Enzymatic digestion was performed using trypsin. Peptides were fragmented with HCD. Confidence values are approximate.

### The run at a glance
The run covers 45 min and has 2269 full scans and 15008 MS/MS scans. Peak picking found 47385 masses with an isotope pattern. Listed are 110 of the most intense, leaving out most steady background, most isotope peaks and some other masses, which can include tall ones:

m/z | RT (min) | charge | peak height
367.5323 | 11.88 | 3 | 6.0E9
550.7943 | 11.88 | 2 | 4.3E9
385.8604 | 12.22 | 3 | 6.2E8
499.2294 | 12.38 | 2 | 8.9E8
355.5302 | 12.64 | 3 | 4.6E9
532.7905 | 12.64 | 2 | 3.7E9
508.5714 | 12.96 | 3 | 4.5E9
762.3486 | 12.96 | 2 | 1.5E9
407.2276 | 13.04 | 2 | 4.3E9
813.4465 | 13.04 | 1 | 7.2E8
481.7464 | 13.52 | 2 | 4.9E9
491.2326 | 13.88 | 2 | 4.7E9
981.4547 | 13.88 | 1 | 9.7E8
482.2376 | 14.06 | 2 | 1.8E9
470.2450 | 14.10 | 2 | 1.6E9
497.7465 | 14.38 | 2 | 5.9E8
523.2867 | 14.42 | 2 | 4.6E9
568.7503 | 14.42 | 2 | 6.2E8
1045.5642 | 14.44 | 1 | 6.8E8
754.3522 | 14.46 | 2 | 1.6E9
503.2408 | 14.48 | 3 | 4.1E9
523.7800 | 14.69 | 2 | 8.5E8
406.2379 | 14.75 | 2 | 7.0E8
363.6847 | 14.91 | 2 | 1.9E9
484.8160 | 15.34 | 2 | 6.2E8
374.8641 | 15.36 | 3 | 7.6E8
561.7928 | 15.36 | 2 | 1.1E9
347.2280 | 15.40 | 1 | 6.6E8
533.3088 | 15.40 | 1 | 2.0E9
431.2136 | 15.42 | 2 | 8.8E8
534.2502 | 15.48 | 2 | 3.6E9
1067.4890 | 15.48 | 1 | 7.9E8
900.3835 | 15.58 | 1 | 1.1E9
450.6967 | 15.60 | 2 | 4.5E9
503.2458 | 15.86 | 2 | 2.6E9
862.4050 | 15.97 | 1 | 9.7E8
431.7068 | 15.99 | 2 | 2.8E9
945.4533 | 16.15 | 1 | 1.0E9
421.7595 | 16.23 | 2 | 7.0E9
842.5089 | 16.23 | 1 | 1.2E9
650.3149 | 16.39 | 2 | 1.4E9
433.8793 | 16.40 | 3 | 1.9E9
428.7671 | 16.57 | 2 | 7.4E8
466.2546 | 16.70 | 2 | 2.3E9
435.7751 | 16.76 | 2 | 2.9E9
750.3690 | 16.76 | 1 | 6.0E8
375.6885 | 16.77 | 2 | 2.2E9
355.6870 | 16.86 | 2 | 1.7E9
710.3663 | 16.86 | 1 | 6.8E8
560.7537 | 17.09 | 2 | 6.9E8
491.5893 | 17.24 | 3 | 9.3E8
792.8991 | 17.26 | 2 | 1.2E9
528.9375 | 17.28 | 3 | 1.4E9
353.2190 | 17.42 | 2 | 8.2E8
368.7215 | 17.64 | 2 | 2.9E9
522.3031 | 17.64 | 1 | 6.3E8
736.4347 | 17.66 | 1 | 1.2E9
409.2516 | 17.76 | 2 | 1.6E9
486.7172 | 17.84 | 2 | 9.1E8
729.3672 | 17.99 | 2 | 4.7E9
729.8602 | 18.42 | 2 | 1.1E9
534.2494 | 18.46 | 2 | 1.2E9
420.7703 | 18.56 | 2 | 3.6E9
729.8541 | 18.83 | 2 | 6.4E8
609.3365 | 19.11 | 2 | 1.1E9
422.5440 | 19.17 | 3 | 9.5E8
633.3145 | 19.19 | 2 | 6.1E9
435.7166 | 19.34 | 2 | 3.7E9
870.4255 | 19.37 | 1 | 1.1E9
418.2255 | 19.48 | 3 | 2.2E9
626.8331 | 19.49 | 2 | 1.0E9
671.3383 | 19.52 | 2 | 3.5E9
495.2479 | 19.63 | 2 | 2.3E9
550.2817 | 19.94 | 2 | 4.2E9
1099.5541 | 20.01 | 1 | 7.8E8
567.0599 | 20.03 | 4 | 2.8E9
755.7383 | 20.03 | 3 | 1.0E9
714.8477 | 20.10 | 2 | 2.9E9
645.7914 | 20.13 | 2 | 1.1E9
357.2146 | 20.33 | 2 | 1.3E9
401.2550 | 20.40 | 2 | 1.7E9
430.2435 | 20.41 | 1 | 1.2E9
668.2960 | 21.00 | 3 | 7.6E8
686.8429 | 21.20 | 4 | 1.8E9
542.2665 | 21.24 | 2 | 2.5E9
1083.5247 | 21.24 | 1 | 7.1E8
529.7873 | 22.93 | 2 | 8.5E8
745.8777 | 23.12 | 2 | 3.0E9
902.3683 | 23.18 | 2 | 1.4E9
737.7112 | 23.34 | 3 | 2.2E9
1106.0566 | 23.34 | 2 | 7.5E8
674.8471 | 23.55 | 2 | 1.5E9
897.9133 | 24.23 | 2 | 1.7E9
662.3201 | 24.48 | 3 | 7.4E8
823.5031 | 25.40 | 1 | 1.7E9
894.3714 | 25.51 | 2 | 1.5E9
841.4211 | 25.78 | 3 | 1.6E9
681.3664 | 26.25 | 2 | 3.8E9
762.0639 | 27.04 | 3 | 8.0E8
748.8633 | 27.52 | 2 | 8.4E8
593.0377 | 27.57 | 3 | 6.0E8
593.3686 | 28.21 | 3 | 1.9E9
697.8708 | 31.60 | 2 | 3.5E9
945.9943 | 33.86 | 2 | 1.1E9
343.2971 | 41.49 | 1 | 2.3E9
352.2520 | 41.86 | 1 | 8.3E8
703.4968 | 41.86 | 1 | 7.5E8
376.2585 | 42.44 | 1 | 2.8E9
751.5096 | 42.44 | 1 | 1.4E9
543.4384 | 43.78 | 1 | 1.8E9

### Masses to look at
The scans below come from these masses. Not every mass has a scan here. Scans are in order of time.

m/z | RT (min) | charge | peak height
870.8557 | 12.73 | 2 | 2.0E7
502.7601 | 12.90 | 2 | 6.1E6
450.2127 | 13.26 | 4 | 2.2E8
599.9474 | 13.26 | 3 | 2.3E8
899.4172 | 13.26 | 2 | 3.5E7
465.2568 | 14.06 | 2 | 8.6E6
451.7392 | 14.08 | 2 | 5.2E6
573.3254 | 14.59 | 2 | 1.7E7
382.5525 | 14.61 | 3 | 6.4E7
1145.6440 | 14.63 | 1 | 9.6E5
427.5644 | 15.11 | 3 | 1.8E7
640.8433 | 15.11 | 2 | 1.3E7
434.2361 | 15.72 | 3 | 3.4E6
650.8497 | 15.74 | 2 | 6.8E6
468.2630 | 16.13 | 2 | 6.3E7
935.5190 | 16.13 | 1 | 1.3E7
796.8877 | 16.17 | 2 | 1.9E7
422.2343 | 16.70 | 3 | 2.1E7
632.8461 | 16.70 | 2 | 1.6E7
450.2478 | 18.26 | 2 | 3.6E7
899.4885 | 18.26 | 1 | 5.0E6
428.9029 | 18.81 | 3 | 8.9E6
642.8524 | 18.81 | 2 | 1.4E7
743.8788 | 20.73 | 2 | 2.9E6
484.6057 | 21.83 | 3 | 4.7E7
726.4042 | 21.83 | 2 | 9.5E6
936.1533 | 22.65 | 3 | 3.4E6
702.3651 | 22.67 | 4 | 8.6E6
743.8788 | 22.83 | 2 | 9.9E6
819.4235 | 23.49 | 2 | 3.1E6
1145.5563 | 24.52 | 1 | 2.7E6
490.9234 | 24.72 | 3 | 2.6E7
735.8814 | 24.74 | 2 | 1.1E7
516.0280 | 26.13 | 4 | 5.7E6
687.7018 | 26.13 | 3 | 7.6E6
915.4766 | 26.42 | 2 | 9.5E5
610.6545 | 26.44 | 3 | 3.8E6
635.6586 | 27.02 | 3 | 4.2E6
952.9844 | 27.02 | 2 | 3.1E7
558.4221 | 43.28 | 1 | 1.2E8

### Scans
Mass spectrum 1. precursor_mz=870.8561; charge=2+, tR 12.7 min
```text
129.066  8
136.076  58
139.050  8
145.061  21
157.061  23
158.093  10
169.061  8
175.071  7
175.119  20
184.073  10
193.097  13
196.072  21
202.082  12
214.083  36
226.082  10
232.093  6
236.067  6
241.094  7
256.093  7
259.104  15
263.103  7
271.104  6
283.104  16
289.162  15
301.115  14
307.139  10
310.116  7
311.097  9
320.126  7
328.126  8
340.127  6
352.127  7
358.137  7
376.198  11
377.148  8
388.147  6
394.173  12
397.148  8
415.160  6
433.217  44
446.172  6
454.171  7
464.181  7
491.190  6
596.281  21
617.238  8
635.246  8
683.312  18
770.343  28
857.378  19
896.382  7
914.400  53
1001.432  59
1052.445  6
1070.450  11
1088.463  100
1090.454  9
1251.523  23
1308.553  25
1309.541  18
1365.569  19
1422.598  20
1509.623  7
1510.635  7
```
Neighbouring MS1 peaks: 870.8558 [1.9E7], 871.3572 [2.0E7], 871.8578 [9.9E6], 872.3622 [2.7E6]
Assigned peaks:
| m/z | ion |
|---|---|
| 175.119 | y(1) |
| 289.162 | y(3) |
| 376.198 | y(4) |
| 433.217 | y(5) |
| 596.281 | y(6) |
| 683.312 | y(7) |
| 770.343 | y(8) |
| 857.378 | y(9) |
| 914.400 | y(10) |
| 1001.432 | y(11) |
| 1088.463 | y(12) |
| 1251.523 | y(13) |
| 1308.553 | y(14) |
| 1365.569 | y(15) |
| 1422.598 | y(16) |
| 1509.623 | y(17) |
| 145.061 | b(2) |
| 232.093 | b(3) |
| 158.093 | y(1)-NH3 |
| 896.382 | y(10)-H2O |
| 1070.450 | y(12)-H2O |
| 214.083 | b(3)-H2O |
| 301.115 | b(4)-H2O |
| 358.137 | b(5)-H2O |
| 415.160 | b(6)-H2O |
| 635.246 | b(8)-H2O |
| 157.061 | internal SS-H2O |
| 175.071 | internal SS |
| 184.073 | internal SGG-H2O |
| 202.082 | internal SGG |
| 259.104 | internal SGGG |
| 136.076 | Y immonium |
| 1510.635 | y(17) 13C |
Putative peptide: GSSSGGGYSSGSSSYGSGGR [0.99]

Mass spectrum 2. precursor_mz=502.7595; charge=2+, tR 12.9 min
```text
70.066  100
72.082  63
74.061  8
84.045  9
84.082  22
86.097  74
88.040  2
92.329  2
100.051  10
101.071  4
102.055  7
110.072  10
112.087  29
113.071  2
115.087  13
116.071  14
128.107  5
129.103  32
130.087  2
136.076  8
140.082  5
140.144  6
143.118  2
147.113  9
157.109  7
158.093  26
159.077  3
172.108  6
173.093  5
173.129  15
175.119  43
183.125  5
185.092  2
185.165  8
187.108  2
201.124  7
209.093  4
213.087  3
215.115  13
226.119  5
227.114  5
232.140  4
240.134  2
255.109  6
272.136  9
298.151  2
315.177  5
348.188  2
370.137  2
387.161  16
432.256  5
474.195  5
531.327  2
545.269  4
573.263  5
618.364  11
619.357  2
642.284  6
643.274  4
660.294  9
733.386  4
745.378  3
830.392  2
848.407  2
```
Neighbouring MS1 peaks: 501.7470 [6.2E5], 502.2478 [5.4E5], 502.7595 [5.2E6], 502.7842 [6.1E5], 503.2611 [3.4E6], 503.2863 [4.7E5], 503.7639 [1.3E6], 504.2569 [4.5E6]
Assigned peaks:
| m/z | ion |
|---|---|
| 175.119 | y(1) |
| 232.140 | y(2) |
| 432.256 | y(4) |
| 531.327 | y(5) |
| 618.364 | y(6) |
| 733.386 | y(7) |
| 848.407 | y(8) |
| 272.136 | b(2) |
| 387.161 | b(3) |
| 474.195 | b(4) |
| 573.263 | b(5) |
| 660.294 | b(6) |
| 830.392 | b(8) |
| 157.109 | y(1)-H2O |
| 158.093 | y(1)-NH3 |
| 215.115 | y(2)-NH3 |
| 255.109 | b(2)-NH3 |
| 370.137 | b(3)-NH3 |
| 642.284 | b(6)-H2O |
| 643.274 | b(6)-NH3 |
| 545.269 | a(5) |
| 173.129 | internal SL-CO |
| 187.108 | internal SV |
| 201.124 | internal SL |
| 72.082 | V immonium |
| 86.097 | L/I immonium |
| 88.040 | D immonium |
| 112.087 | R-NH3 immonium |
Putative peptide: RDDSVSLGR [0.99]

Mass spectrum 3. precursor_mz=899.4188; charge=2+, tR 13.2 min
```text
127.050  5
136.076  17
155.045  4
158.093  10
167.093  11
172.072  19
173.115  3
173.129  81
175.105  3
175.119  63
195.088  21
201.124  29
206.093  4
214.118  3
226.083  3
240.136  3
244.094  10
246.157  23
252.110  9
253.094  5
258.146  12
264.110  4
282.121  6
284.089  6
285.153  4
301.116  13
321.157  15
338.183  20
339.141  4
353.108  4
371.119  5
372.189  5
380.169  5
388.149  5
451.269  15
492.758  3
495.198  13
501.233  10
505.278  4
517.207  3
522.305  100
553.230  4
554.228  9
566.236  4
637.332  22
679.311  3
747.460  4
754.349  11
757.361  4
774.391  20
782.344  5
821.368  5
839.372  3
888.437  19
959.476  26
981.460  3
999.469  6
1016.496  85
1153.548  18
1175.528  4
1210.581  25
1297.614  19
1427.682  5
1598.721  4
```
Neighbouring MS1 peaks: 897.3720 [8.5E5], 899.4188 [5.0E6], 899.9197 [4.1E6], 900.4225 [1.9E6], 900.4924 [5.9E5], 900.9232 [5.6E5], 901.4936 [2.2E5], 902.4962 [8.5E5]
Assigned peaks:
| m/z | ion |
|---|---|
| 175.119 | y(1) |
| 338.183 | y(2) |
| 451.269 | y(3) |
| 522.305 | y(4) |
| 637.332 | y(5) |
| 774.391 | y(6) |
| 888.437 | y(7) |
| 959.476 | y(8) |
| 1016.496 | y(9) |
| 1153.548 | y(10) |
| 1210.581 | y(11) |
| 1297.614 | y(12) |
| 201.124 | b(2) |
| 258.146 | b(3) |
| 372.189 | b(4) |
| 501.233 | b(5) |
| 782.344 | b(8) |
| 839.372 | b(9) |
| 158.093 | y(1)-NH3 |
| 321.157 | y(2)-NH3 |
| 505.278 | y(4)-NH3 |
| 757.361 | y(6)-NH3 |
| 999.469 | y(9)-NH3 |
| 240.136 | b(3)-H2O |
| 173.129 | a(2) |
| 754.349 | a(8) |
| 167.093 | internal GH-CO |
| 172.072 | internal GN |
| 195.088 | internal GH |
| 226.083 | internal NE-H2O |
| 244.094 | internal NE |
| 252.110 | internal NH |
| 253.094 | internal HD |
| 264.110 | internal SGH-H2O |
| 282.121 | internal SGH |
| 301.116 | internal GNE |
| 339.141 | internal SGHG |
| 380.169 | internal HGAN |
| 388.149 | internal GNES |
| 136.076 | Y immonium |
Putative peptide: SLGNESGHGANHDALYR [0.99]

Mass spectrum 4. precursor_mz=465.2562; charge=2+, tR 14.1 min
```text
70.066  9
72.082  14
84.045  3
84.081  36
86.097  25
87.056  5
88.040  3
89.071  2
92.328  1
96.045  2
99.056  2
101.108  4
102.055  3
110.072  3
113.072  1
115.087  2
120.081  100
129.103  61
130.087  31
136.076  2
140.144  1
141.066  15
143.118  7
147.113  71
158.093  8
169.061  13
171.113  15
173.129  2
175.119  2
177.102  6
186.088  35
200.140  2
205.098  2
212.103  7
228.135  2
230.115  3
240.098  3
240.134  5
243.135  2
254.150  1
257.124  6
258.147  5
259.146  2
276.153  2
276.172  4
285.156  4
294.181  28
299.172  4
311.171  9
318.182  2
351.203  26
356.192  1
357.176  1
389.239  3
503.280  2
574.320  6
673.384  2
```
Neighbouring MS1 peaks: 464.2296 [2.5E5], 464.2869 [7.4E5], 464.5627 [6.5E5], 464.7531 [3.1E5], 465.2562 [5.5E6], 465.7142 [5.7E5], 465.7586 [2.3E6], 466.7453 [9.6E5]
Assigned peaks:
| m/z | ion |
|---|---|
| 147.113 | y(1) |
| 276.153 | y(2) |
| 389.239 | y(3) |
| 503.280 | y(4) |
| 574.320 | y(5) |
| 673.384 | y(6) |
| 186.088 | b(2) |
| 257.124 | b(3) |
| 356.192 | b(4) |
| 129.103 | y(1)-H2O |
| 130.087 | y(1)-NH3 |
| 258.147 | y(2)-H2O |
| 243.135 | y(4)-H2O++ |
| 169.061 | b(2)-NH3 |
| 240.098 | b(3)-NH3 |
| 158.093 | a(2) |
| 285.156 | internal NAV |
| 299.172 | internal ANL |
| 357.176 | internal NLE |
| 72.082 | V immonium |
| 84.045 | E-H2O immonium |
| 84.081 | K-NH3 immonium |
| 86.097 | L/I immonium |
| 87.056 | N immonium |
| 101.108 | K immonium |
| 102.055 | E immonium |
Putative peptide: ANAVANLEK [0.99]

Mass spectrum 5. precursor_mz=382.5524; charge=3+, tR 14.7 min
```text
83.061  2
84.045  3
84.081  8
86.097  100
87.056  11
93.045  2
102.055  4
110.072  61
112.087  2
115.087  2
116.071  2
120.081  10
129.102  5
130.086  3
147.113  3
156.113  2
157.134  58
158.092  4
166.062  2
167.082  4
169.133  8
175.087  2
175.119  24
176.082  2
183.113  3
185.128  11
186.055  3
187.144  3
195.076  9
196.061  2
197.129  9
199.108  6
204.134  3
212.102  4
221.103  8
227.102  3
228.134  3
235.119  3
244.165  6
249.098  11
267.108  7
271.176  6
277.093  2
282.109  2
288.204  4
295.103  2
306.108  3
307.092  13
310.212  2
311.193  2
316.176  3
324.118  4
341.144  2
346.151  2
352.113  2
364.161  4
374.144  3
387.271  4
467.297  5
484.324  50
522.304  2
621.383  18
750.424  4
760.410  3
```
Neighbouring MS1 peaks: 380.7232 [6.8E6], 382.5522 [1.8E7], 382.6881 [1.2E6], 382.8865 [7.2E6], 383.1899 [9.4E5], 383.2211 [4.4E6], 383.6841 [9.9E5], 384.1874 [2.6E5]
Assigned peaks:
| m/z | ion |
|---|---|
| 175.119 | y(1) |
| 288.204 | y(2) |
| 387.271 | y(3) |
| 484.324 | y(4) |
| 621.383 | y(5) |
| 311.193 | y(5)++ |
| 750.424 | y(6) |
| 185.128 | b(2) |
| 158.092 | y(1)-NH3 |
| 467.297 | y(4)-NH3 |
| 157.134 | a(2) |
| 271.176 | a(3) |
| 169.133 | internal PV-CO |
| 197.129 | internal PV |
| 199.108 | internal PE-CO |
| 212.102 | internal NP |
| 227.102 | internal PE |
| 228.134 | internal LN |
| 235.119 | internal HP |
| 249.098 | internal EH-H2O |
| 267.108 | internal EH |
| 310.212 | internal PVI |
| 341.144 | internal NPE |
| 346.151 | internal PEH-H2O |
| 364.161 | internal PEH |
| 84.045 | E-H2O immonium |
| 86.097 | L/I immonium |
| 87.056 | N immonium |
| 102.055 | E immonium |
| 110.072 | H immonium |
| 112.087 | R-NH3 immonium |
Putative peptide: ALNPEHPVIR [0.99]

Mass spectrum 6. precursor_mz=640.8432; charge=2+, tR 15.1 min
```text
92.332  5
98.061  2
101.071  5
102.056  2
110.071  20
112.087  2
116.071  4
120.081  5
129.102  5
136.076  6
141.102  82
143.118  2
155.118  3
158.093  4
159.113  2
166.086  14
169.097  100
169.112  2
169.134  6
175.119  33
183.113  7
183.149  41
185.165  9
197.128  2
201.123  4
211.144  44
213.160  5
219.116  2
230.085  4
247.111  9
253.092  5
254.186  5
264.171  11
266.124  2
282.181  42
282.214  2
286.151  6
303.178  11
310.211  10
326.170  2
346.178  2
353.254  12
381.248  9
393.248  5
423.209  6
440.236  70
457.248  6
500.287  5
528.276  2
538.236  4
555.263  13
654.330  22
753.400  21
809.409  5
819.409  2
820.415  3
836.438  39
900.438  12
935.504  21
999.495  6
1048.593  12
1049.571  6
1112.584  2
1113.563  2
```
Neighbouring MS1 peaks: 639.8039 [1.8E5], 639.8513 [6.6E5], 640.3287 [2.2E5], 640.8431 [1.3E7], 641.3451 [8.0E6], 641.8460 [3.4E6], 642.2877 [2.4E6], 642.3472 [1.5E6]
Assigned peaks:
| m/z | ion |
|---|---|
| 175.119 | y(1) |
| 303.178 | y(2) |
| 440.236 | y(3) |
| 555.263 | y(4) |
| 654.330 | y(5) |
| 753.400 | y(6) |
| 900.438 | y(7) |
| 999.495 | y(8) |
| 1112.584 | y(9) |
| 169.097 | b(2) |
| 282.181 | b(3) |
| 381.248 | b(4) |
| 158.093 | y(1)-NH3 |
| 286.151 | y(2)-NH3 |
| 423.209 | y(3)-NH3 |
| 538.236 | y(4)-NH3 |
| 836.438 | y(7)-CH4SO |
| 935.504 | y(8)-CH4SO |
| 1048.593 | y(9)-CH4SO |
| 264.171 | b(3)-H2O |
| 141.102 | a(2) |
| 254.186 | a(3) |
| 353.254 | a(4) |
| 183.149 | internal PL-CO |
| 185.165 | internal LV-CO |
| 211.144 | internal PL |
| 213.160 | internal LV |
| 219.116 | internal VM(+15.99)-CO |
| 247.111 | internal VM(+15.99) |
| 253.092 | internal DH |
| 266.124 | internal HQ |
| 310.211 | internal PLV |
| 346.178 | internal VM(+15.99)V |
| 457.248 | internal PLVM(+15.99) |
| 101.071 | Q immonium |
| 110.071 | H immonium |
| 112.087 | R-NH3 immonium |
Putative peptide: APLVM(+15.99)VVDHQR [0.99]

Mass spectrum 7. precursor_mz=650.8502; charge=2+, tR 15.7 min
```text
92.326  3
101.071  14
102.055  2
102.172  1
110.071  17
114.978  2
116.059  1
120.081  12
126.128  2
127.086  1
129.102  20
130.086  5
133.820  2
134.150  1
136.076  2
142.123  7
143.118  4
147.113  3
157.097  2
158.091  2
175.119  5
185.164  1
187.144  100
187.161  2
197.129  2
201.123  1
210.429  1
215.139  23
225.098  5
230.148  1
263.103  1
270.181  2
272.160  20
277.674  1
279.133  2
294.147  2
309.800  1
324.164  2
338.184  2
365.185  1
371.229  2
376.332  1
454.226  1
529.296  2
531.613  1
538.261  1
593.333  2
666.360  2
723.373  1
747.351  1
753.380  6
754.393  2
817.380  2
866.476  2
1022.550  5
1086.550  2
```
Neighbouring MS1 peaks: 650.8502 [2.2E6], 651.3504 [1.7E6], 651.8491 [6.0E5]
Assigned peaks:
| m/z | ion |
|---|---|
| 147.113 | y(1) |
| 294.147 | y(2) |
| 365.185 | y(3) |
| 817.380 | y(7) |
| 1086.550 | y(10) |
| 215.139 | b(2) |
| 272.160 | b(3) |
| 371.229 | b(4) |
| 129.102 | y(1)-H2O |
| 130.086 | y(1)-NH3 |
| 230.148 | y(2)-CH4SO |
| 529.296 | y(5)-CH4SO |
| 666.360 | y(6)-CH4SO |
| 866.476 | y(8)-CH4SO |
| 197.129 | b(2)-H2O |
| 187.144 | a(2) |
| 157.097 | internal GV |
| 201.123 | internal IS |
| 225.098 | internal SH |
| 270.181 | internal IGV |
| 324.164 | internal SHV |
| 338.184 | internal ISH |
| 102.055 | E immonium |
| 110.071 | H immonium |
Putative peptide: TIGVISHVEAM(+15.99)K [0.99]

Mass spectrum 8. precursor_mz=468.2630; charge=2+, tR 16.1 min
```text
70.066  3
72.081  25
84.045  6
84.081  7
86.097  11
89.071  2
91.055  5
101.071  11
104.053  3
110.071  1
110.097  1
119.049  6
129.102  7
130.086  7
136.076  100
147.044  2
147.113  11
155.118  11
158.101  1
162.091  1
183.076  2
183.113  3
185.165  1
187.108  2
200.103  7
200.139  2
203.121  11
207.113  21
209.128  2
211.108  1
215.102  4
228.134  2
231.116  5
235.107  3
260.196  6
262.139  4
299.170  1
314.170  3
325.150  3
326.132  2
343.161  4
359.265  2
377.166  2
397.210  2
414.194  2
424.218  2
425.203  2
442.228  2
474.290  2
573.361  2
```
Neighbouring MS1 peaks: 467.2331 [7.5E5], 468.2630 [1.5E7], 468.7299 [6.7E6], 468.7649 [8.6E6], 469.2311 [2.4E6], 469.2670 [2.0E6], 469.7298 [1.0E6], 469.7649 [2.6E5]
Assigned peaks:
| m/z | ion |
|---|---|
| 147.113 | y(1) |
| 260.196 | y(2) |
| 359.265 | y(3) |
| 474.290 | y(4) |
| 573.361 | y(5) |
| 235.107 | b(2) |
| 129.102 | y(1)-H2O |
| 130.086 | y(1)-NH3 |
| 207.113 | a(2) |
| 187.108 | internal VD-CO |
| 200.103 | internal AQ |
| 200.139 | internal QV-CO |
| 215.102 | internal VD |
| 228.134 | internal QV |
| 299.170 | internal AQV |
| 314.170 | internal VDV |
| 343.161 | internal QVD |
| 442.228 | internal QVDV |
| 72.081 | V immonium |
| 84.045 | Q-NH3 immonium |
| 84.081 | K-NH3 immonium |
| 86.097 | L/I immonium |
| 101.071 | Q immonium |
| 136.076 | Y immonium |
Putative peptide: YAQVDVIK [0.99]

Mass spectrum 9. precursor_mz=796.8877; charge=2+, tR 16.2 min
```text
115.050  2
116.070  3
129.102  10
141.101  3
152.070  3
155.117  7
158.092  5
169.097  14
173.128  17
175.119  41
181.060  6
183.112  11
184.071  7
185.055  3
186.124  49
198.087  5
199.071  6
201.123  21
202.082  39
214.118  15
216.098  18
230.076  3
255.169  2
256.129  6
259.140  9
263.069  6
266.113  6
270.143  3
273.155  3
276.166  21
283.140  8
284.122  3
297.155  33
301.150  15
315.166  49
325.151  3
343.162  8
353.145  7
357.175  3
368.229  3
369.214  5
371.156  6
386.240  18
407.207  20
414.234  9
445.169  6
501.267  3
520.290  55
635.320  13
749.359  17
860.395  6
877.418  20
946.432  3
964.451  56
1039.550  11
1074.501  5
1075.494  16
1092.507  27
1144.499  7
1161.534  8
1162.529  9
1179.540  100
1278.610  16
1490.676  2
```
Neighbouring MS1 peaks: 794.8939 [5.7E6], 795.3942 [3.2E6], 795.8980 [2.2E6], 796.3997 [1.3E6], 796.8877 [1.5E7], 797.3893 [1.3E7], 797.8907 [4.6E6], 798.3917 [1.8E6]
Assigned peaks:
| m/z | ion |
|---|---|
| 175.119 | y(1) |
| 276.166 | y(2) |
| 407.207 | y(3) |
| 520.290 | y(4) |
| 635.320 | y(5) |
| 749.359 | y(6) |
| 877.418 | y(7) |
| 964.451 | y(8) |
| 1092.507 | y(9) |
| 1179.540 | y(10) |
| 1278.610 | y(11) |
| 201.123 | b(2) |
| 315.166 | b(3) |
| 414.234 | b(4) |
| 501.267 | b(5) |
| 158.092 | y(1)-NH3 |
| 259.140 | y(2)-NH3 |
| 860.395 | y(7)-NH3 |
| 946.432 | y(8)-H2O |
| 1074.501 | y(9)-H2O |
| 1161.534 | y(10)-H2O |
| 183.112 | b(2)-H2O |
| 297.155 | b(3)-H2O |
| 173.128 | a(2) |
| 386.240 | a(4) |
| 184.071 | internal SN-H2O |
| 186.124 | internal NV-CO |
| 198.087 | internal SQ-H2O |
| 202.082 | internal SN |
| 214.118 | internal NV |
| 216.098 | internal SQ |
| 230.076 | internal ND |
| 283.140 | internal SNV-H2O |
| 301.150 | internal SNV |
| 343.162 | internal NDL |
| 445.169 | internal SQND |
| 1162.529 | y(10)-H2O 13C |
Putative peptide: LSNVSQSQNDLMTR [0.99]

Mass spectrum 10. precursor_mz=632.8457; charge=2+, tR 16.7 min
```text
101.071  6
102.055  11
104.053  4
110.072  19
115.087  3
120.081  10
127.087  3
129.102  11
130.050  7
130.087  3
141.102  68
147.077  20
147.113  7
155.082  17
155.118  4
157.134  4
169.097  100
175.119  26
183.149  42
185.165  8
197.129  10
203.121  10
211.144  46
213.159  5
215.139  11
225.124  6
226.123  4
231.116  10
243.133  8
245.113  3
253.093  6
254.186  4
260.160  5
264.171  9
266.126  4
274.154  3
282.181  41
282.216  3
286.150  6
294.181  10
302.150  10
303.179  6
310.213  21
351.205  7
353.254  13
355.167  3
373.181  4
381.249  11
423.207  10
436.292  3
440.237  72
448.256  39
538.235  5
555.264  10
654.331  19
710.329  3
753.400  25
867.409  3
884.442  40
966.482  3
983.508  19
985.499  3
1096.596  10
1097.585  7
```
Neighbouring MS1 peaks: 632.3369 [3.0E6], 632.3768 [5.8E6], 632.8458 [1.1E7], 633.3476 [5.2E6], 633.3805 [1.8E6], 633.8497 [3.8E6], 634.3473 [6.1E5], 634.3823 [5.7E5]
Relative to scan 6, the neutral mass is about 16.00 Da lighter. Shared peaks include scan 6's b(3), b(4), y(1), y(2), y(3), y(4), y(5) and y(6). Moved by the same mass: scan 6's y(7) to 884.442, y(8) to 983.508, y(9) to 1096.596.
Assigned peaks:
| m/z | ion |
|---|---|
| 175.119 | y(1) |
| 303.179 | y(2) |
| 440.237 | y(3) |
| 555.264 | y(4) |
| 654.331 | y(5) |
| 753.400 | y(6) |
| 884.442 | y(7) |
| 983.508 | y(8) |
| 1096.596 | y(9) |
| 169.097 | b(2) |
| 282.181 | b(3) |
| 381.249 | b(4) |
| 286.150 | y(2)-NH3 |
| 423.207 | y(3)-NH3 |
| 538.235 | y(4)-NH3 |
| 867.409 | y(7)-NH3 |
| 966.482 | y(8)-NH3 |
| 264.171 | b(3)-H2O |
| 141.102 | a(2) |
| 254.186 | a(3) |
| 353.254 | a(4) |
| 183.149 | internal PL-CO |
| 185.165 | internal LV-CO |
| 203.121 | internal VM-CO |
| 211.144 | internal PL |
| 213.159 | internal LV |
| 231.116 | internal VM |
| 253.093 | internal DH |
| 266.126 | internal HQ |
| 310.213 | internal PLV |
| 101.071 | Q immonium |
| 104.053 | M immonium |
| 110.072 | H immonium |
Putative peptide: APLVMVVDHQR [0.99]

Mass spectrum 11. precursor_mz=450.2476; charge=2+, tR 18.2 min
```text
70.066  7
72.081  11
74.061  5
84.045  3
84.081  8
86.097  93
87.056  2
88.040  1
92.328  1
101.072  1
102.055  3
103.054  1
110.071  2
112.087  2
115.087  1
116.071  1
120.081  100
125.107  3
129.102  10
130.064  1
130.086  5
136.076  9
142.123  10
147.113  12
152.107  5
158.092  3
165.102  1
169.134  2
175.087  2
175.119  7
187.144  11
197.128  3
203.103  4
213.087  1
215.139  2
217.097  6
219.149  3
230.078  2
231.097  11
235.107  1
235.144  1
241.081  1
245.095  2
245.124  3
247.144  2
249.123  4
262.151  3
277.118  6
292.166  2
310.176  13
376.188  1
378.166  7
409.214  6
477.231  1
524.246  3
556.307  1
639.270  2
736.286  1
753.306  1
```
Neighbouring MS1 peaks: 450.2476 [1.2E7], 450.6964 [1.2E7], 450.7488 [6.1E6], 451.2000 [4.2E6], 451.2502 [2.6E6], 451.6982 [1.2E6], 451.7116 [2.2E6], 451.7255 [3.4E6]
Assigned peaks:
| m/z | ion |
|---|---|
| 147.113 | y(1) |
| 310.176 | y(2) |
| 556.307 | y(4) |
| 215.139 | b(2) |
| 129.102 | y(1)-H2O |
| 130.086 | y(1)-NH3 |
| 292.166 | y(2)-H2O |
| 197.128 | b(2)-H2O |
| 187.144 | a(2) |
| 203.103 | internal TE-CO |
| 213.087 | internal TE-H2O |
| 219.149 | internal FV-CO |
| 231.097 | internal TE |
| 247.144 | internal FV |
| 249.123 | internal EF-CO |
| 277.118 | internal EF |
| 376.188 | internal EFV |
| 378.166 | internal TEF |
| 477.231 | internal TEFV |
| 72.081 | V immonium |
| 74.061 | T immonium |
| 84.045 | E-H2O immonium |
| 84.081 | K-NH3 immonium |
| 86.097 | L/I immonium |
| 102.055 | E immonium |
| 120.081 | F immonium |
| 136.076 | Y immonium |
Putative peptide: LTEFVYK [0.85]

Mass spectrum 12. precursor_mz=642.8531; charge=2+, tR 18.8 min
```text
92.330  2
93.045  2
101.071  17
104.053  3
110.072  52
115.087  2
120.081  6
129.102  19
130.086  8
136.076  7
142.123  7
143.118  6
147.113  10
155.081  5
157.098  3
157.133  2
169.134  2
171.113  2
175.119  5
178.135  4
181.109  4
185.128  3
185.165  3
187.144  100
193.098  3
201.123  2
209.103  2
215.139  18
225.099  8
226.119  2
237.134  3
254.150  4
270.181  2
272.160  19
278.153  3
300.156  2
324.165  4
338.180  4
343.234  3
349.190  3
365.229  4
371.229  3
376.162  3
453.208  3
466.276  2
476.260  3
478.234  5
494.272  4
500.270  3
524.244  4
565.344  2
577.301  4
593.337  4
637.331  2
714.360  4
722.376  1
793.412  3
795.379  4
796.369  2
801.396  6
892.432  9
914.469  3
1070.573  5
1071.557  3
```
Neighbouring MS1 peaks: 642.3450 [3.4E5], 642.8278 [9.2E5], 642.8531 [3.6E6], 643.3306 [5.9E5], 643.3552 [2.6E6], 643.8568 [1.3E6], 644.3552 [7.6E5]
Compared with scan 7, this peptide measures about 15.99 Da lighter. The peaks in common include that scan's b(2), b(3), b(4) and y(1). Moved by the same mass: that scan's y(2) to 278.153, y(3) to 349.190, y(7) to 801.396, y(10) to 1070.573.
Assigned peaks:
| m/z | ion |
|---|---|
| 147.113 | y(1) |
| 278.153 | y(2) |
| 349.190 | y(3) |
| 478.234 | y(4) |
| 577.301 | y(5) |
| 714.360 | y(6) |
| 801.396 | y(7) |
| 914.469 | y(8) |
| 1070.573 | y(10) |
| 215.139 | b(2) |
| 272.160 | b(3) |
| 371.229 | b(4) |
| 129.102 | y(1)-H2O |
| 130.086 | y(1)-NH3 |
| 254.150 | b(3)-H2O |
| 187.144 | a(2) |
| 343.234 | a(4) |
| 143.118 | internal IG-CO |
| 157.098 | internal GV |
| 171.113 | internal IG |
| 201.123 | internal IS |
| 225.099 | internal SH |
| 237.134 | internal HV |
| 270.181 | internal IGV |
| 300.156 | internal VEA |
| 324.165 | internal SHV |
| 338.180 | internal ISH |
| 453.208 | internal SHVE |
| 104.053 | M immonium |
| 110.072 | H immonium |
Putative peptide: TIGVISHVEAMK [0.99]

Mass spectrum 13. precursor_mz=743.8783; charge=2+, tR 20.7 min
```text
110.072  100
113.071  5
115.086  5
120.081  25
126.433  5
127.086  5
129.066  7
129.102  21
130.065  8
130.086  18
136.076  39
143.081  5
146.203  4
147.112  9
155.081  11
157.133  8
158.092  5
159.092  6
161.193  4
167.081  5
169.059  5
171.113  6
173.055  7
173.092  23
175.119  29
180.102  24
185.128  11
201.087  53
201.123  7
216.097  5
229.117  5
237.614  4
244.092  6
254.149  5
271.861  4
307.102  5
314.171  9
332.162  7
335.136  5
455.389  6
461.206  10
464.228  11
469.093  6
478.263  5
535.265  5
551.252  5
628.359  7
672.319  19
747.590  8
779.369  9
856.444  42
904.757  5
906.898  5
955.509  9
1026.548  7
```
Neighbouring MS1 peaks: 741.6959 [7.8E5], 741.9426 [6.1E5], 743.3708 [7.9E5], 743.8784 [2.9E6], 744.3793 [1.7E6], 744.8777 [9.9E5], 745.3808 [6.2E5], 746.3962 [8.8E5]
Assigned peaks:
| m/z | ion |
|---|---|
| 175.119 | y(1) |
| 464.228 | y(4) |
| 535.265 | y(5) |
| 672.319 | y(6) |
| 856.444 | y(8) |
| 955.509 | y(9) |
| 478.263 | y(9)++ |
| 1026.548 | y(10) |
| 201.087 | b(2) |
| 314.171 | b(3) |
| 461.206 | b(4) |
| 158.092 | y(1)-NH3 |
| 173.092 | a(2) |
| 129.066 | internal AG |
| 157.133 | internal LA-CO |
| 171.113 | internal AV |
| 185.128 | internal LA |
| 332.162 | internal LM(+15.99)A |
| 110.072 | H immonium |
Putative peptide: AELM(+15.99)AVLAHAGMTR [0.99]

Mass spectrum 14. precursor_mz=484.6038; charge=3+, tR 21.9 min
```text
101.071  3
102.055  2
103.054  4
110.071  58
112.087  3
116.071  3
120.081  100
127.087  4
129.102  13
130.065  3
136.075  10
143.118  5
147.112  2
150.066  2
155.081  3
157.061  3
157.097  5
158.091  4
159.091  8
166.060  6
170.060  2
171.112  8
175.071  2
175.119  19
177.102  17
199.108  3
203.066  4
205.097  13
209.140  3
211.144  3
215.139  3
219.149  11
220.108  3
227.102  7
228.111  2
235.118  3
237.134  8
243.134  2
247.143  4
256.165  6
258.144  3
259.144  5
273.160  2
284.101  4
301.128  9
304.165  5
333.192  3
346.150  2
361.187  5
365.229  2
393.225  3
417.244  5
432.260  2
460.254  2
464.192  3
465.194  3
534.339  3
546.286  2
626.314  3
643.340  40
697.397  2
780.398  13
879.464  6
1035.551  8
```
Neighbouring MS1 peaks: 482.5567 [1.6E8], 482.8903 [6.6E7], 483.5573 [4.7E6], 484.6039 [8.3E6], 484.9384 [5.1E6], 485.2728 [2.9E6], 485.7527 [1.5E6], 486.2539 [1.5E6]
Assigned peaks:
| m/z | ion |
|---|---|
| 175.119 | y(1) |
| 546.286 | y(4) |
| 643.340 | y(5) |
| 780.398 | y(6) |
| 879.464 | y(7) |
| 171.112 | b(2) |
| 417.244 | b(4) |
| 1035.551 | b(10) |
| 158.091 | y(1)-NH3 |
| 626.314 | y(5)-NH3 |
| 143.118 | a(2) |
| 129.102 | internal VG-CO |
| 157.097 | internal VG |
| 177.102 | internal GF-CO |
| 199.108 | internal PE-CO |
| 205.097 | internal GF |
| 209.140 | internal VH-CO |
| 215.139 | internal EL-CO |
| 219.149 | internal FV-CO |
| 227.102 | internal PE |
| 235.118 | internal HP |
| 237.134 | internal VH |
| 243.134 | internal EL |
| 247.143 | internal FV |
| 256.165 | internal VGV |
| 304.165 | internal GFV |
| 361.187 | internal GFVG |
| 393.225 | internal GVVH |
| 102.055 | E immonium |
| 110.071 | H immonium |
| 112.087 | R-NH3 immonium |
| 120.081 | F immonium |
Putative peptide: IGFVGVVHPELER [0.99]

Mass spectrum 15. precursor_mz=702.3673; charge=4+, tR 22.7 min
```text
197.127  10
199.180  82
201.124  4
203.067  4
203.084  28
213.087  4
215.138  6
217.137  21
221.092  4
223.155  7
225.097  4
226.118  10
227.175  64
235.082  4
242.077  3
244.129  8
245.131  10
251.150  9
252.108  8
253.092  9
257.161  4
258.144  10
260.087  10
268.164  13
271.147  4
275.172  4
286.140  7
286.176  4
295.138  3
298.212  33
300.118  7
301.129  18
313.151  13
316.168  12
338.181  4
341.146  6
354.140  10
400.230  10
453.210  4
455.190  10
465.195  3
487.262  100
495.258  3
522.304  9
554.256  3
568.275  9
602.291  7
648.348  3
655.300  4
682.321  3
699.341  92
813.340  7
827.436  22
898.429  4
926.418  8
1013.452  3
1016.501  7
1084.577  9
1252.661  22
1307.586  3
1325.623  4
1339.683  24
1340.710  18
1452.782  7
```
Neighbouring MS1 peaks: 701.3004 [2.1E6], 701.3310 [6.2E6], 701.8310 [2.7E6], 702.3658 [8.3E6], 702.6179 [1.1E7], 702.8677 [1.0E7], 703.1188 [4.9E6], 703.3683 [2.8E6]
Assigned peaks:
| m/z | ion |
|---|---|
| 400.230 | y(4) |
| 487.262 | y(5) |
| 602.291 | y(6) |
| 699.341 | y(7) |
| 827.436 | y(8) |
| 1084.577 | y(11) |
| 1252.661 | y(13) |
| 1339.683 | y(14) |
| 1452.782 | y(15) |
| 227.175 | b(2) |
| 298.212 | b(3) |
| 682.321 | y(7)-NH3 |
| 199.180 | a(2) |
| 201.124 | internal VT |
| 203.067 | internal DS |
| 203.084 | internal AM |
| 213.087 | internal PD |
| 217.137 | internal ML-CO |
| 223.155 | internal HI-CO |
| 225.097 | internal DH-CO |
| 226.118 | internal PAG |
| 242.077 | internal GDS-H2O |
| 245.131 | internal ML |
| 251.150 | internal HI |
| 253.092 | internal DH |
| 258.144 | internal GSI |
| 260.087 | internal GDS |
| 286.140 | internal LGD |
| 300.118 | internal PDS |
| 313.151 | internal SPAG |
| 316.168 | internal LAM |
| 338.181 | internal HIS |
| 354.140 | internal TDH |
| 453.210 | internal DHIS |
| 455.190 | internal TTDH |
Putative peptide: ILAMLGDSVTTDHISPAGSIKPDSPAGR [0.90]

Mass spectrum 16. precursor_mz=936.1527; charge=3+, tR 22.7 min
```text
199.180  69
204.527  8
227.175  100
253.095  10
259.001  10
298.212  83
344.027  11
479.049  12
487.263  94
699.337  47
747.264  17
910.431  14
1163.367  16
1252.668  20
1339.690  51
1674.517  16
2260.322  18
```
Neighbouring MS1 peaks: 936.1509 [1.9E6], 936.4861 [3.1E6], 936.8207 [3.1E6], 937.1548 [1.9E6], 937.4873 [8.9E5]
The same neutral mass as scan 15, in a different charge state and at about the same time. Shared peaks include that scan's b(2), b(3), y(5), y(7), y(13) and y(14).
Assigned peaks:
| m/z | ion |
|---|---|
| 487.263 | y(5) |
| 699.337 | y(7) |
| 1252.668 | y(13) |
| 1339.690 | y(14) |
| 227.175 | b(2) |
| 298.212 | b(3) |
| 199.180 | a(2) |
| 253.095 | internal DH |
Putative peptide: ILAMLGDSVTTDHISPAGSIKPDSPAGR [0.60]

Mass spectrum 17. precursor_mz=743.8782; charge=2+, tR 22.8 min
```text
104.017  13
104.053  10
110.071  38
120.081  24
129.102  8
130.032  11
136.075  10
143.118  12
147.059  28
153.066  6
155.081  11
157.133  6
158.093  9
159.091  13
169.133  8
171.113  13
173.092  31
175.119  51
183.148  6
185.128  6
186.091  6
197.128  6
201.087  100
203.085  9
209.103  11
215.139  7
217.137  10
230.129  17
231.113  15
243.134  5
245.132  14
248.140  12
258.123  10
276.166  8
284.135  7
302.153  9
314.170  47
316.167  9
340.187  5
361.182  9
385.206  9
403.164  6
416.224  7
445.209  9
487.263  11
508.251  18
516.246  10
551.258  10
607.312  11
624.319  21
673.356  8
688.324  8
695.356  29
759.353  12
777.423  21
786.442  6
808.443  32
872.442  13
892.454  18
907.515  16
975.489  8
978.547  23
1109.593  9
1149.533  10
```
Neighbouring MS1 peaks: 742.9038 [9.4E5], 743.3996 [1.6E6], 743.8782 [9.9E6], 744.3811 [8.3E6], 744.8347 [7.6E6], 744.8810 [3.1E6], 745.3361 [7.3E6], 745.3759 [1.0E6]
The same precursor as scan 13, but 2 min later. A modification may sit on another residue here, which would move the fragments between the two sites. Recurring here: that scan's b(2), b(3) and y(1).
Assigned peaks:
| m/z | ion |
|---|---|
| 175.119 | y(1) |
| 276.166 | y(2) |
| 551.258 | y(5) |
| 688.324 | y(6) |
| 759.353 | y(7) |
| 872.442 | y(8) |
| 201.087 | b(2) |
| 314.170 | b(3) |
| 445.209 | b(4) |
| 516.246 | b(5) |
| 158.093 | y(1)-NH3 |
| 416.224 | y(4)-CH4SO |
| 487.263 | y(5)-CH4SO |
| 624.319 | y(6)-CH4SO |
| 695.356 | y(7)-CH4SO |
| 808.443 | y(8)-CH4SO |
| 907.515 | y(9)-CH4SO |
| 978.547 | y(10)-CH4SO |
| 1109.593 | y(11)-CH4SO |
| 173.092 | a(2) |
| 302.153 | internal MAV |
| 316.167 | internal LMA |
| 104.053 | M immonium |
| 110.071 | H immonium |
Putative peptide: AELMAVLAHAGM(+15.99)TR [0.99]

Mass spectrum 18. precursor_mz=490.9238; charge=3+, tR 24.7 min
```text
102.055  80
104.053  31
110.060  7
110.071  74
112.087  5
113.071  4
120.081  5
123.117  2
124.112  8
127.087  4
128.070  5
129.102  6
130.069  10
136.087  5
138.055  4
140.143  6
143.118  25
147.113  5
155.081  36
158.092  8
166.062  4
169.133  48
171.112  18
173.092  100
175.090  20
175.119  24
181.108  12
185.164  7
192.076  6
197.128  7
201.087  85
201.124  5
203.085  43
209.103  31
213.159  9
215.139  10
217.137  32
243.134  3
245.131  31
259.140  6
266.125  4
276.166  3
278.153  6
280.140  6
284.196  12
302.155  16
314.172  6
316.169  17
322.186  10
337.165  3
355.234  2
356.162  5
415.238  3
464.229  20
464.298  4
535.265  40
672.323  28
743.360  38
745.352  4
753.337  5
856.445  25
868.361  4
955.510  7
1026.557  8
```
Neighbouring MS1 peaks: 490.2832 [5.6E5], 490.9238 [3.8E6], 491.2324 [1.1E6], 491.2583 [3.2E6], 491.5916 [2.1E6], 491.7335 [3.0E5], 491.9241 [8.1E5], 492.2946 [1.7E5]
Against scan 17, the neutral mass is about 15.99 Da lighter. Shared peaks include scan 17's b(2), b(3), y(1) and y(2). Shifted by that mass: scan 17's y(5) to 535.265, y(6) to 672.323, y(7) to 743.360, y(8) to 856.445.
Assigned peaks:
| m/z | ion |
|---|---|
| 175.119 | y(1) |
| 276.166 | y(2) |
| 464.229 | y(4) |
| 535.265 | y(5) |
| 672.323 | y(6) |
| 743.360 | y(7) |
| 856.445 | y(8) |
| 955.510 | y(9) |
| 1026.557 | y(10) |
| 201.087 | b(2) |
| 314.172 | b(3) |
| 158.092 | y(1)-NH3 |
| 259.140 | y(2)-NH3 |
| 173.092 | a(2) |
| 143.118 | internal AV-CO |
| 171.112 | internal AV |
| 175.090 | internal MA-CO |
| 181.108 | internal AH-CO |
| 185.164 | internal VL-CO |
| 203.085 | internal MA |
| 209.103 | internal AH |
| 213.159 | internal VL |
| 215.139 | internal EL-CO |
| 217.137 | internal LM-CO |
| 243.134 | internal EL |
| 245.131 | internal LM |
| 266.125 | internal HAG |
| 280.140 | internal AHA |
| 284.196 | internal AVL |
| 302.155 | internal MAV |
| 316.169 | internal LMA |
| 322.186 | internal LAH |
| 355.234 | internal AVLA |
| 415.238 | internal LMAV |
| 102.055 | E immonium |
| 104.053 | M immonium |
| 110.071 | H immonium |
| 112.087 | R-NH3 immonium |
Putative peptide: AELMAVLAHAGMTR [0.99]

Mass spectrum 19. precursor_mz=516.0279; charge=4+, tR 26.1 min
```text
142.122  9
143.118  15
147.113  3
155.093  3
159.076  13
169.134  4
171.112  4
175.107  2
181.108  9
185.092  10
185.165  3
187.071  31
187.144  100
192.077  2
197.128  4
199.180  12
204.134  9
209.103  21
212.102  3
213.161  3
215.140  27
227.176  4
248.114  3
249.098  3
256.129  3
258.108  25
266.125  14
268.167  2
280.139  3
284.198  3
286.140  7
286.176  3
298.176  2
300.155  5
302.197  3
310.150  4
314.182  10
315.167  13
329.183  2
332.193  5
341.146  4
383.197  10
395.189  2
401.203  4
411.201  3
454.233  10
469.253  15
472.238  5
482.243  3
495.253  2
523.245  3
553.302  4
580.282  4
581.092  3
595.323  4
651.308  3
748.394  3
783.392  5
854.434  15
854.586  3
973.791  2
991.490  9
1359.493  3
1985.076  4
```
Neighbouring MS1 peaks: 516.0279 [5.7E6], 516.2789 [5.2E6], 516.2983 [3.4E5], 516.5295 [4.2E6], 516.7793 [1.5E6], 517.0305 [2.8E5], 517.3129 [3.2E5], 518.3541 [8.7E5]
Assigned peaks:
| m/z | ion |
|---|---|
| 147.113 | y(1) |
| 204.134 | y(2) |
| 332.193 | y(3) |
| 469.253 | y(4) |
| 783.392 | y(6) |
| 854.434 | y(7) |
| 991.490 | y(8) |
| 215.140 | b(2) |
| 286.176 | b(3) |
| 401.203 | b(4) |
| 472.238 | b(5) |
| 314.182 | y(3)-H2O |
| 315.167 | y(3)-NH3 |
| 580.282 | y(5)-NH3 |
| 197.128 | b(2)-H2O |
| 268.167 | b(3)-H2O |
| 383.197 | b(4)-H2O |
| 454.233 | b(5)-H2O |
| 553.302 | b(6)-H2O |
| 187.144 | a(2) |
| 143.118 | internal AV-CO |
| 159.076 | internal AD-CO |
| 171.112 | internal AV |
| 181.108 | internal AH-CO |
| 185.165 | internal VL-CO |
| 187.071 | internal AD |
| 199.180 | internal LI-CO |
| 209.103 | internal AH |
| 213.161 | internal VL |
| 227.176 | internal LI |
| 258.108 | internal ADA |
| 266.125 | internal QH |
| 280.139 | internal AHA |
| 284.198 | internal AVL |
| 286.140 | internal DAV |
| 300.155 | internal LAD |
| 310.150 | internal TAH |
| 411.201 | internal TTAH |
| 523.245 | internal HAWQ |
Putative peptide: TLADAVLITTAHAWQHQGK [0.99]

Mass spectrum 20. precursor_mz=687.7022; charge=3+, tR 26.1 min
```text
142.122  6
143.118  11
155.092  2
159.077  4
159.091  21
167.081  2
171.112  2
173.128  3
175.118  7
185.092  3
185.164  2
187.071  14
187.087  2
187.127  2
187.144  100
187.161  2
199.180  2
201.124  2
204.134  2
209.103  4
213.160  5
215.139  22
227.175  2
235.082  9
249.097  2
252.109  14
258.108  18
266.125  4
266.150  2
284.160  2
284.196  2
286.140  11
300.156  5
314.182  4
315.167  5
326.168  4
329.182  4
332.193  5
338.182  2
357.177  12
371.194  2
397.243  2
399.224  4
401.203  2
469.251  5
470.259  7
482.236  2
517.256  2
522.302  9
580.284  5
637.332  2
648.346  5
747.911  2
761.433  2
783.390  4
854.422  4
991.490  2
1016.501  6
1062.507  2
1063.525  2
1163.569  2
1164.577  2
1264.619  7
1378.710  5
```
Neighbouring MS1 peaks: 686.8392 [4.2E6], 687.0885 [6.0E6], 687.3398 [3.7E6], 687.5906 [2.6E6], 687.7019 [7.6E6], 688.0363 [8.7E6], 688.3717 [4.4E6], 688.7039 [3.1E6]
The same neutral mass as scan 19, in a different charge state and at about the same time. Recurring here: scan 19's b(2), b(4), y(2), y(3), y(4), y(6), y(7) and y(8).
Assigned peaks:
| m/z | ion |
|---|---|
| 204.134 | y(2) |
| 332.193 | y(3) |
| 469.251 | y(4) |
| 783.390 | y(6) |
| 854.422 | y(7) |
| 991.490 | y(8) |
| 1163.569 | y(10) |
| 1264.619 | y(11) |
| 215.139 | b(2) |
| 401.203 | b(4) |
| 314.182 | y(3)-H2O |
| 315.167 | y(3)-NH3 |
| 580.284 | y(5)-NH3 |
| 187.144 | a(2) |
| 143.118 | internal AV-CO |
| 159.077 | internal AD-CO |
| 171.112 | internal AV |
| 185.164 | internal VL-CO |
| 187.071 | internal AD |
| 199.180 | internal LI-CO |
| 209.103 | internal AH |
| 213.160 | internal VL |
| 227.175 | internal LI |
| 258.108 | internal ADA |
| 266.125 | internal QH |
| 284.196 | internal AVL |
| 286.140 | internal DAV |
| 300.156 | internal LAD |
| 357.177 | internal ADAV |
| 371.194 | internal LADA |
| 399.224 | internal DAVL |
| 159.091 | W immonium |
| 1164.577 | y(10) 13C |
Putative peptide: TLADAVLITTAHAWQHQGK [0.99]

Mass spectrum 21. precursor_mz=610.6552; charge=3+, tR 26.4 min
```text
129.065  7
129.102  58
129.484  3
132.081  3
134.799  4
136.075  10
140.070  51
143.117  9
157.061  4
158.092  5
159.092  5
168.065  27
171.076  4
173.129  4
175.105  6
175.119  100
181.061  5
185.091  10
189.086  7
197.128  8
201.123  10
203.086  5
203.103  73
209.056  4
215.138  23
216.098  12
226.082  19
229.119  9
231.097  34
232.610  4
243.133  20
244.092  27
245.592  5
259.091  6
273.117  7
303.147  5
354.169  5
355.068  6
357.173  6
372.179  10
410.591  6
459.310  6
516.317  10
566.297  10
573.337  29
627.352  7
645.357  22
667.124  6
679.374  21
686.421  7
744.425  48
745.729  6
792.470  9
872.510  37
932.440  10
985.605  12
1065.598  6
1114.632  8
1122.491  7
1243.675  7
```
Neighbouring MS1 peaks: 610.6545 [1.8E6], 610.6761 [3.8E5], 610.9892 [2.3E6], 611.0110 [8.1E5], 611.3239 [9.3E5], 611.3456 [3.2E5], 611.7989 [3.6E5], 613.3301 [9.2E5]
Assigned peaks:
| m/z | ion |
|---|---|
| 175.119 | y(1) |
| 516.317 | y(4) |
| 645.357 | y(5) |
| 744.425 | y(6) |
| 872.510 | y(7) |
| 985.605 | y(8) |
| 1114.632 | y(9) |
| 1243.675 | y(10) |
| 231.097 | b(2) |
| 158.092 | y(1)-NH3 |
| 273.117 | y(2)-NH3 |
| 627.352 | y(5)-H2O |
| 203.103 | a(2) |
| 201.123 | internal VE-CO |
| 215.138 | internal EL-CO |
| 216.098 | internal EN-CO |
| 226.082 | internal EN-H2O |
| 229.119 | internal VE |
| 243.133 | internal EL |
| 244.092 | internal EN |
| 259.091 | internal EE |
| 354.169 | internal ELE-H2O |
| 372.179 | internal ELE |
Putative peptide: TENELEEIKVELIDR [0.99]

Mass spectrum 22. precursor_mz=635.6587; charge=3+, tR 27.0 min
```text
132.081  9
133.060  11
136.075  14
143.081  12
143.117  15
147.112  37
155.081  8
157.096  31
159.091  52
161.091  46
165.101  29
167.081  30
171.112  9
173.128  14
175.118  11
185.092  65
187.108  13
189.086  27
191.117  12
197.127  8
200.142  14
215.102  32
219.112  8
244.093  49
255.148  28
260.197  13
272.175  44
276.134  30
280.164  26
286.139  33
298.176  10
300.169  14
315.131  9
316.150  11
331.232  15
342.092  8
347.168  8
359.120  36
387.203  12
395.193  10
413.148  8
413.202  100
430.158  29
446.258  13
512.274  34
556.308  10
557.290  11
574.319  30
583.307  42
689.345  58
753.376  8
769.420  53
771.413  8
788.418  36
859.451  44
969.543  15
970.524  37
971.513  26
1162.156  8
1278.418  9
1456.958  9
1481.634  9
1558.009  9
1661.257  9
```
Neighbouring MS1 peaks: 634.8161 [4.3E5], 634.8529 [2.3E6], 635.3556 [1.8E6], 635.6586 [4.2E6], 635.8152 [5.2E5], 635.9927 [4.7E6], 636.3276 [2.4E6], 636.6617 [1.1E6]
Assigned peaks:
| m/z | ion |
|---|---|
| 147.112 | y(1) |
| 260.197 | y(2) |
| 331.232 | y(3) |
| 446.258 | y(4) |
| 574.319 | y(5) |
| 689.345 | y(6) |
| 788.418 | y(7) |
| 859.451 | y(8) |
| 189.086 | b(2) |
| 286.139 | b(3) |
| 556.308 | y(5)-H2O |
| 557.290 | y(5)-NH3 |
| 753.376 | b(8)-H2O |
| 161.091 | a(2) |
| 280.164 | internal PSI-H2O |
| 298.176 | internal PSI |
| 315.131 | internal QDA |
| 316.150 | internal SID |
| 347.168 | internal AFQ |
| 359.120 | internal DQD |
| 413.202 | internal PSID |
| 430.158 | internal DQDA |
| 512.274 | internal PSIDV |
| 583.307 | internal PSIDVA |
Putative peptide: TSPSIDVAFQAVDQDALK [0.99]

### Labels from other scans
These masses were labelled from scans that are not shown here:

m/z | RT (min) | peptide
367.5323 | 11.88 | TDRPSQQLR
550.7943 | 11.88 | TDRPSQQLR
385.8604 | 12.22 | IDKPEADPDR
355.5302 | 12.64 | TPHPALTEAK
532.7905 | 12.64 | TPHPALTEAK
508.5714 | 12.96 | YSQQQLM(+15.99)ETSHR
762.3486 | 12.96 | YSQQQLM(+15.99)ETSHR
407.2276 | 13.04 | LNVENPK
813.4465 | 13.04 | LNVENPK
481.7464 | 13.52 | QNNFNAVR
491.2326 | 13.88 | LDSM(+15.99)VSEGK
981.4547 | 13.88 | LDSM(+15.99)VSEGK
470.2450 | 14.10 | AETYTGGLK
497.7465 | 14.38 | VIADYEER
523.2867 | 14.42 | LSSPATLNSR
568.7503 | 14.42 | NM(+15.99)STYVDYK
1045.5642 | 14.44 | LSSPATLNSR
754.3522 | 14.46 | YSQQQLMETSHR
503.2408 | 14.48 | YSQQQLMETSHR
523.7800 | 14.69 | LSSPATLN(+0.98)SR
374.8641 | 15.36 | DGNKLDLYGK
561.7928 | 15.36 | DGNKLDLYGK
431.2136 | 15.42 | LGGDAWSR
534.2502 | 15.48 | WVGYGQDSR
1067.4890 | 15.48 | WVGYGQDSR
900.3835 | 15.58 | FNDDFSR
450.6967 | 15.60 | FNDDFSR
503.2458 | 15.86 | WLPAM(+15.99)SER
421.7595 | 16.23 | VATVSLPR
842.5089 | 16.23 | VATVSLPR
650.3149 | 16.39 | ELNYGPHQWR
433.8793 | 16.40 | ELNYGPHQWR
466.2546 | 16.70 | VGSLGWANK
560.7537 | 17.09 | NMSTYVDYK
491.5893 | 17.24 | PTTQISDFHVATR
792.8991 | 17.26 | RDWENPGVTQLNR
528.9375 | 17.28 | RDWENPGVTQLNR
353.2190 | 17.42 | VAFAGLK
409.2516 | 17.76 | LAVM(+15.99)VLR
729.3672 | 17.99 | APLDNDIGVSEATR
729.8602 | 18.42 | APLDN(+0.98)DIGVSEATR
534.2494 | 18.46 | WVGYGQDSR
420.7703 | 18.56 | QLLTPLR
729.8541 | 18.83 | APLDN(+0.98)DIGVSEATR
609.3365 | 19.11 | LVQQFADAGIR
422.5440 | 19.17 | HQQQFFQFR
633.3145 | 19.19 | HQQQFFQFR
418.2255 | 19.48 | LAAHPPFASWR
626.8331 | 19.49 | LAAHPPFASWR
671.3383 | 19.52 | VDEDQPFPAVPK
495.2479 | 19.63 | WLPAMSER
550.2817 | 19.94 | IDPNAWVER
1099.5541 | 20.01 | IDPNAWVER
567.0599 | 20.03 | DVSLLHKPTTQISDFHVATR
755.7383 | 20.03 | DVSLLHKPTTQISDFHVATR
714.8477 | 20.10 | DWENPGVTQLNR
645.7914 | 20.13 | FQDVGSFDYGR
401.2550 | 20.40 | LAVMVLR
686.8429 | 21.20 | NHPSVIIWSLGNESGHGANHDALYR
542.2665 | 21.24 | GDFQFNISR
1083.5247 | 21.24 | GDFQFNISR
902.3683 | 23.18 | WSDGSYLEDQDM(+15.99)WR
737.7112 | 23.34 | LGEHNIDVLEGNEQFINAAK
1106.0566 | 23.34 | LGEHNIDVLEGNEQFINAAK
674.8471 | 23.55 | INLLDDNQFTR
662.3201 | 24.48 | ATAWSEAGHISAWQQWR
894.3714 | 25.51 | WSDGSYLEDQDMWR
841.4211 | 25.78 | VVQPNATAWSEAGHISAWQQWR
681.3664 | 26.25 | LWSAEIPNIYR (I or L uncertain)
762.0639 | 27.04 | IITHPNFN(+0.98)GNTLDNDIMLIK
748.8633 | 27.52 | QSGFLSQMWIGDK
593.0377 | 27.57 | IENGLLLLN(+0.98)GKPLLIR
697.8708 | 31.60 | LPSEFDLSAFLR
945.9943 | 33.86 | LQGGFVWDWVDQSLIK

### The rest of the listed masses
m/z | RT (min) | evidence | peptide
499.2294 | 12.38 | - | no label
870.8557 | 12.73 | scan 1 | GSSSGGGYSSGSSSYGSGGR
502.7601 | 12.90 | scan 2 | RDDSVSLGR
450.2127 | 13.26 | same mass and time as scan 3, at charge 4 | SLGNESGHGANHDALYR
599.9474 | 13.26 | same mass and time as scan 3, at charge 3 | SLGNESGHGANHDALYR
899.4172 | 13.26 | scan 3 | SLGNESGHGANHDALYR
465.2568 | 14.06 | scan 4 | ANAVANLEK
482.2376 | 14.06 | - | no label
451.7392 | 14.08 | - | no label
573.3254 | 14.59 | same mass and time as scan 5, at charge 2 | ALNPEHPVIR
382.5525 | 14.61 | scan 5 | ALNPEHPVIR
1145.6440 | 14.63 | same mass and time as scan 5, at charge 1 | ALNPEHPVIR
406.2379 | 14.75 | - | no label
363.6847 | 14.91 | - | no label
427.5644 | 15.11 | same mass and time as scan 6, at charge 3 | APLVM(+15.99)VVDHQR
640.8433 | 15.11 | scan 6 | APLVM(+15.99)VVDHQR
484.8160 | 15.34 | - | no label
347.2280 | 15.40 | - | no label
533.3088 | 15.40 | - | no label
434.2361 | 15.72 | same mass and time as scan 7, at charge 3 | TIGVISHVEAM(+15.99)K
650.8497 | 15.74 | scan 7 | TIGVISHVEAM(+15.99)K
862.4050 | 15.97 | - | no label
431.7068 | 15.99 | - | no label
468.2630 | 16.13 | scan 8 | YAQVDVIK
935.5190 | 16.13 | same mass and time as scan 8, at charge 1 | YAQVDVIK
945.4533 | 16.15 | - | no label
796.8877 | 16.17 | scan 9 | LSNVSQSQNDLMTR
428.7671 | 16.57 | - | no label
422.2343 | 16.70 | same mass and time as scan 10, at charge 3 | APLVMVVDHQR
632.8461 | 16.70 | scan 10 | APLVMVVDHQR
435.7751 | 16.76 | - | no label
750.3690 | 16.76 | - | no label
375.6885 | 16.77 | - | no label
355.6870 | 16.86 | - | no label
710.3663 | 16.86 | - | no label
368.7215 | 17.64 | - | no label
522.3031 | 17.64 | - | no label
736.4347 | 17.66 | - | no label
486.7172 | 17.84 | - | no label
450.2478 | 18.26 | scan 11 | LTEFVYK
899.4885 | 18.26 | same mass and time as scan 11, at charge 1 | LTEFVYK
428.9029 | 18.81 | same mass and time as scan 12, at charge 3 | TIGVISHVEAMK
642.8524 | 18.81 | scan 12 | TIGVISHVEAMK
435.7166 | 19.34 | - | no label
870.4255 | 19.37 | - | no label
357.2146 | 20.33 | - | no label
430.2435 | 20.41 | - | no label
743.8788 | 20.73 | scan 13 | AELM(+15.99)AVLAHAGMTR
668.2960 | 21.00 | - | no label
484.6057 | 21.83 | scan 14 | IGFVGVVHPELER
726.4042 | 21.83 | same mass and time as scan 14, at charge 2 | IGFVGVVHPELER
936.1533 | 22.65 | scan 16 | ILAMLGDSVTTDHISPAGSIKPDSPAGR (uncertain)
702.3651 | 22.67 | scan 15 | ILAMLGDSVTTDHISPAGSIKPDSPAGR
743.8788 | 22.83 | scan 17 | AELMAVLAHAGM(+15.99)TR
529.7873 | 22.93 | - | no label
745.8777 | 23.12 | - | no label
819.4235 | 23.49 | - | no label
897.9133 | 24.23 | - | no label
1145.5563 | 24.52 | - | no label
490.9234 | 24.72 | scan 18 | AELMAVLAHAGMTR
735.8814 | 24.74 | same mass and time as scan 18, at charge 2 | AELMAVLAHAGMTR
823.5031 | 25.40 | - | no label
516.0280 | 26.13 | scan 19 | TLADAVLITTAHAWQHQGK
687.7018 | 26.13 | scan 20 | TLADAVLITTAHAWQHQGK
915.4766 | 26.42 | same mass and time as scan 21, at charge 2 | TENELEEIKVELIDR
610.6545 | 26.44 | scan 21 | TENELEEIKVELIDR
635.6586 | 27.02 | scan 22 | TSPSIDVAFQAVDQDALK
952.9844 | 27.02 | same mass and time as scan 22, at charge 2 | TSPSIDVAFQAVDQDALK
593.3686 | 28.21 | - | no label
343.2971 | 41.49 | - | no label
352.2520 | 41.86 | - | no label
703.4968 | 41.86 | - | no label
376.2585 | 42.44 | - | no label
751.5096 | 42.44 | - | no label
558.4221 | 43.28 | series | likely an ethoxylated polymer, one of a series 44.026 Da apart in neutral mass
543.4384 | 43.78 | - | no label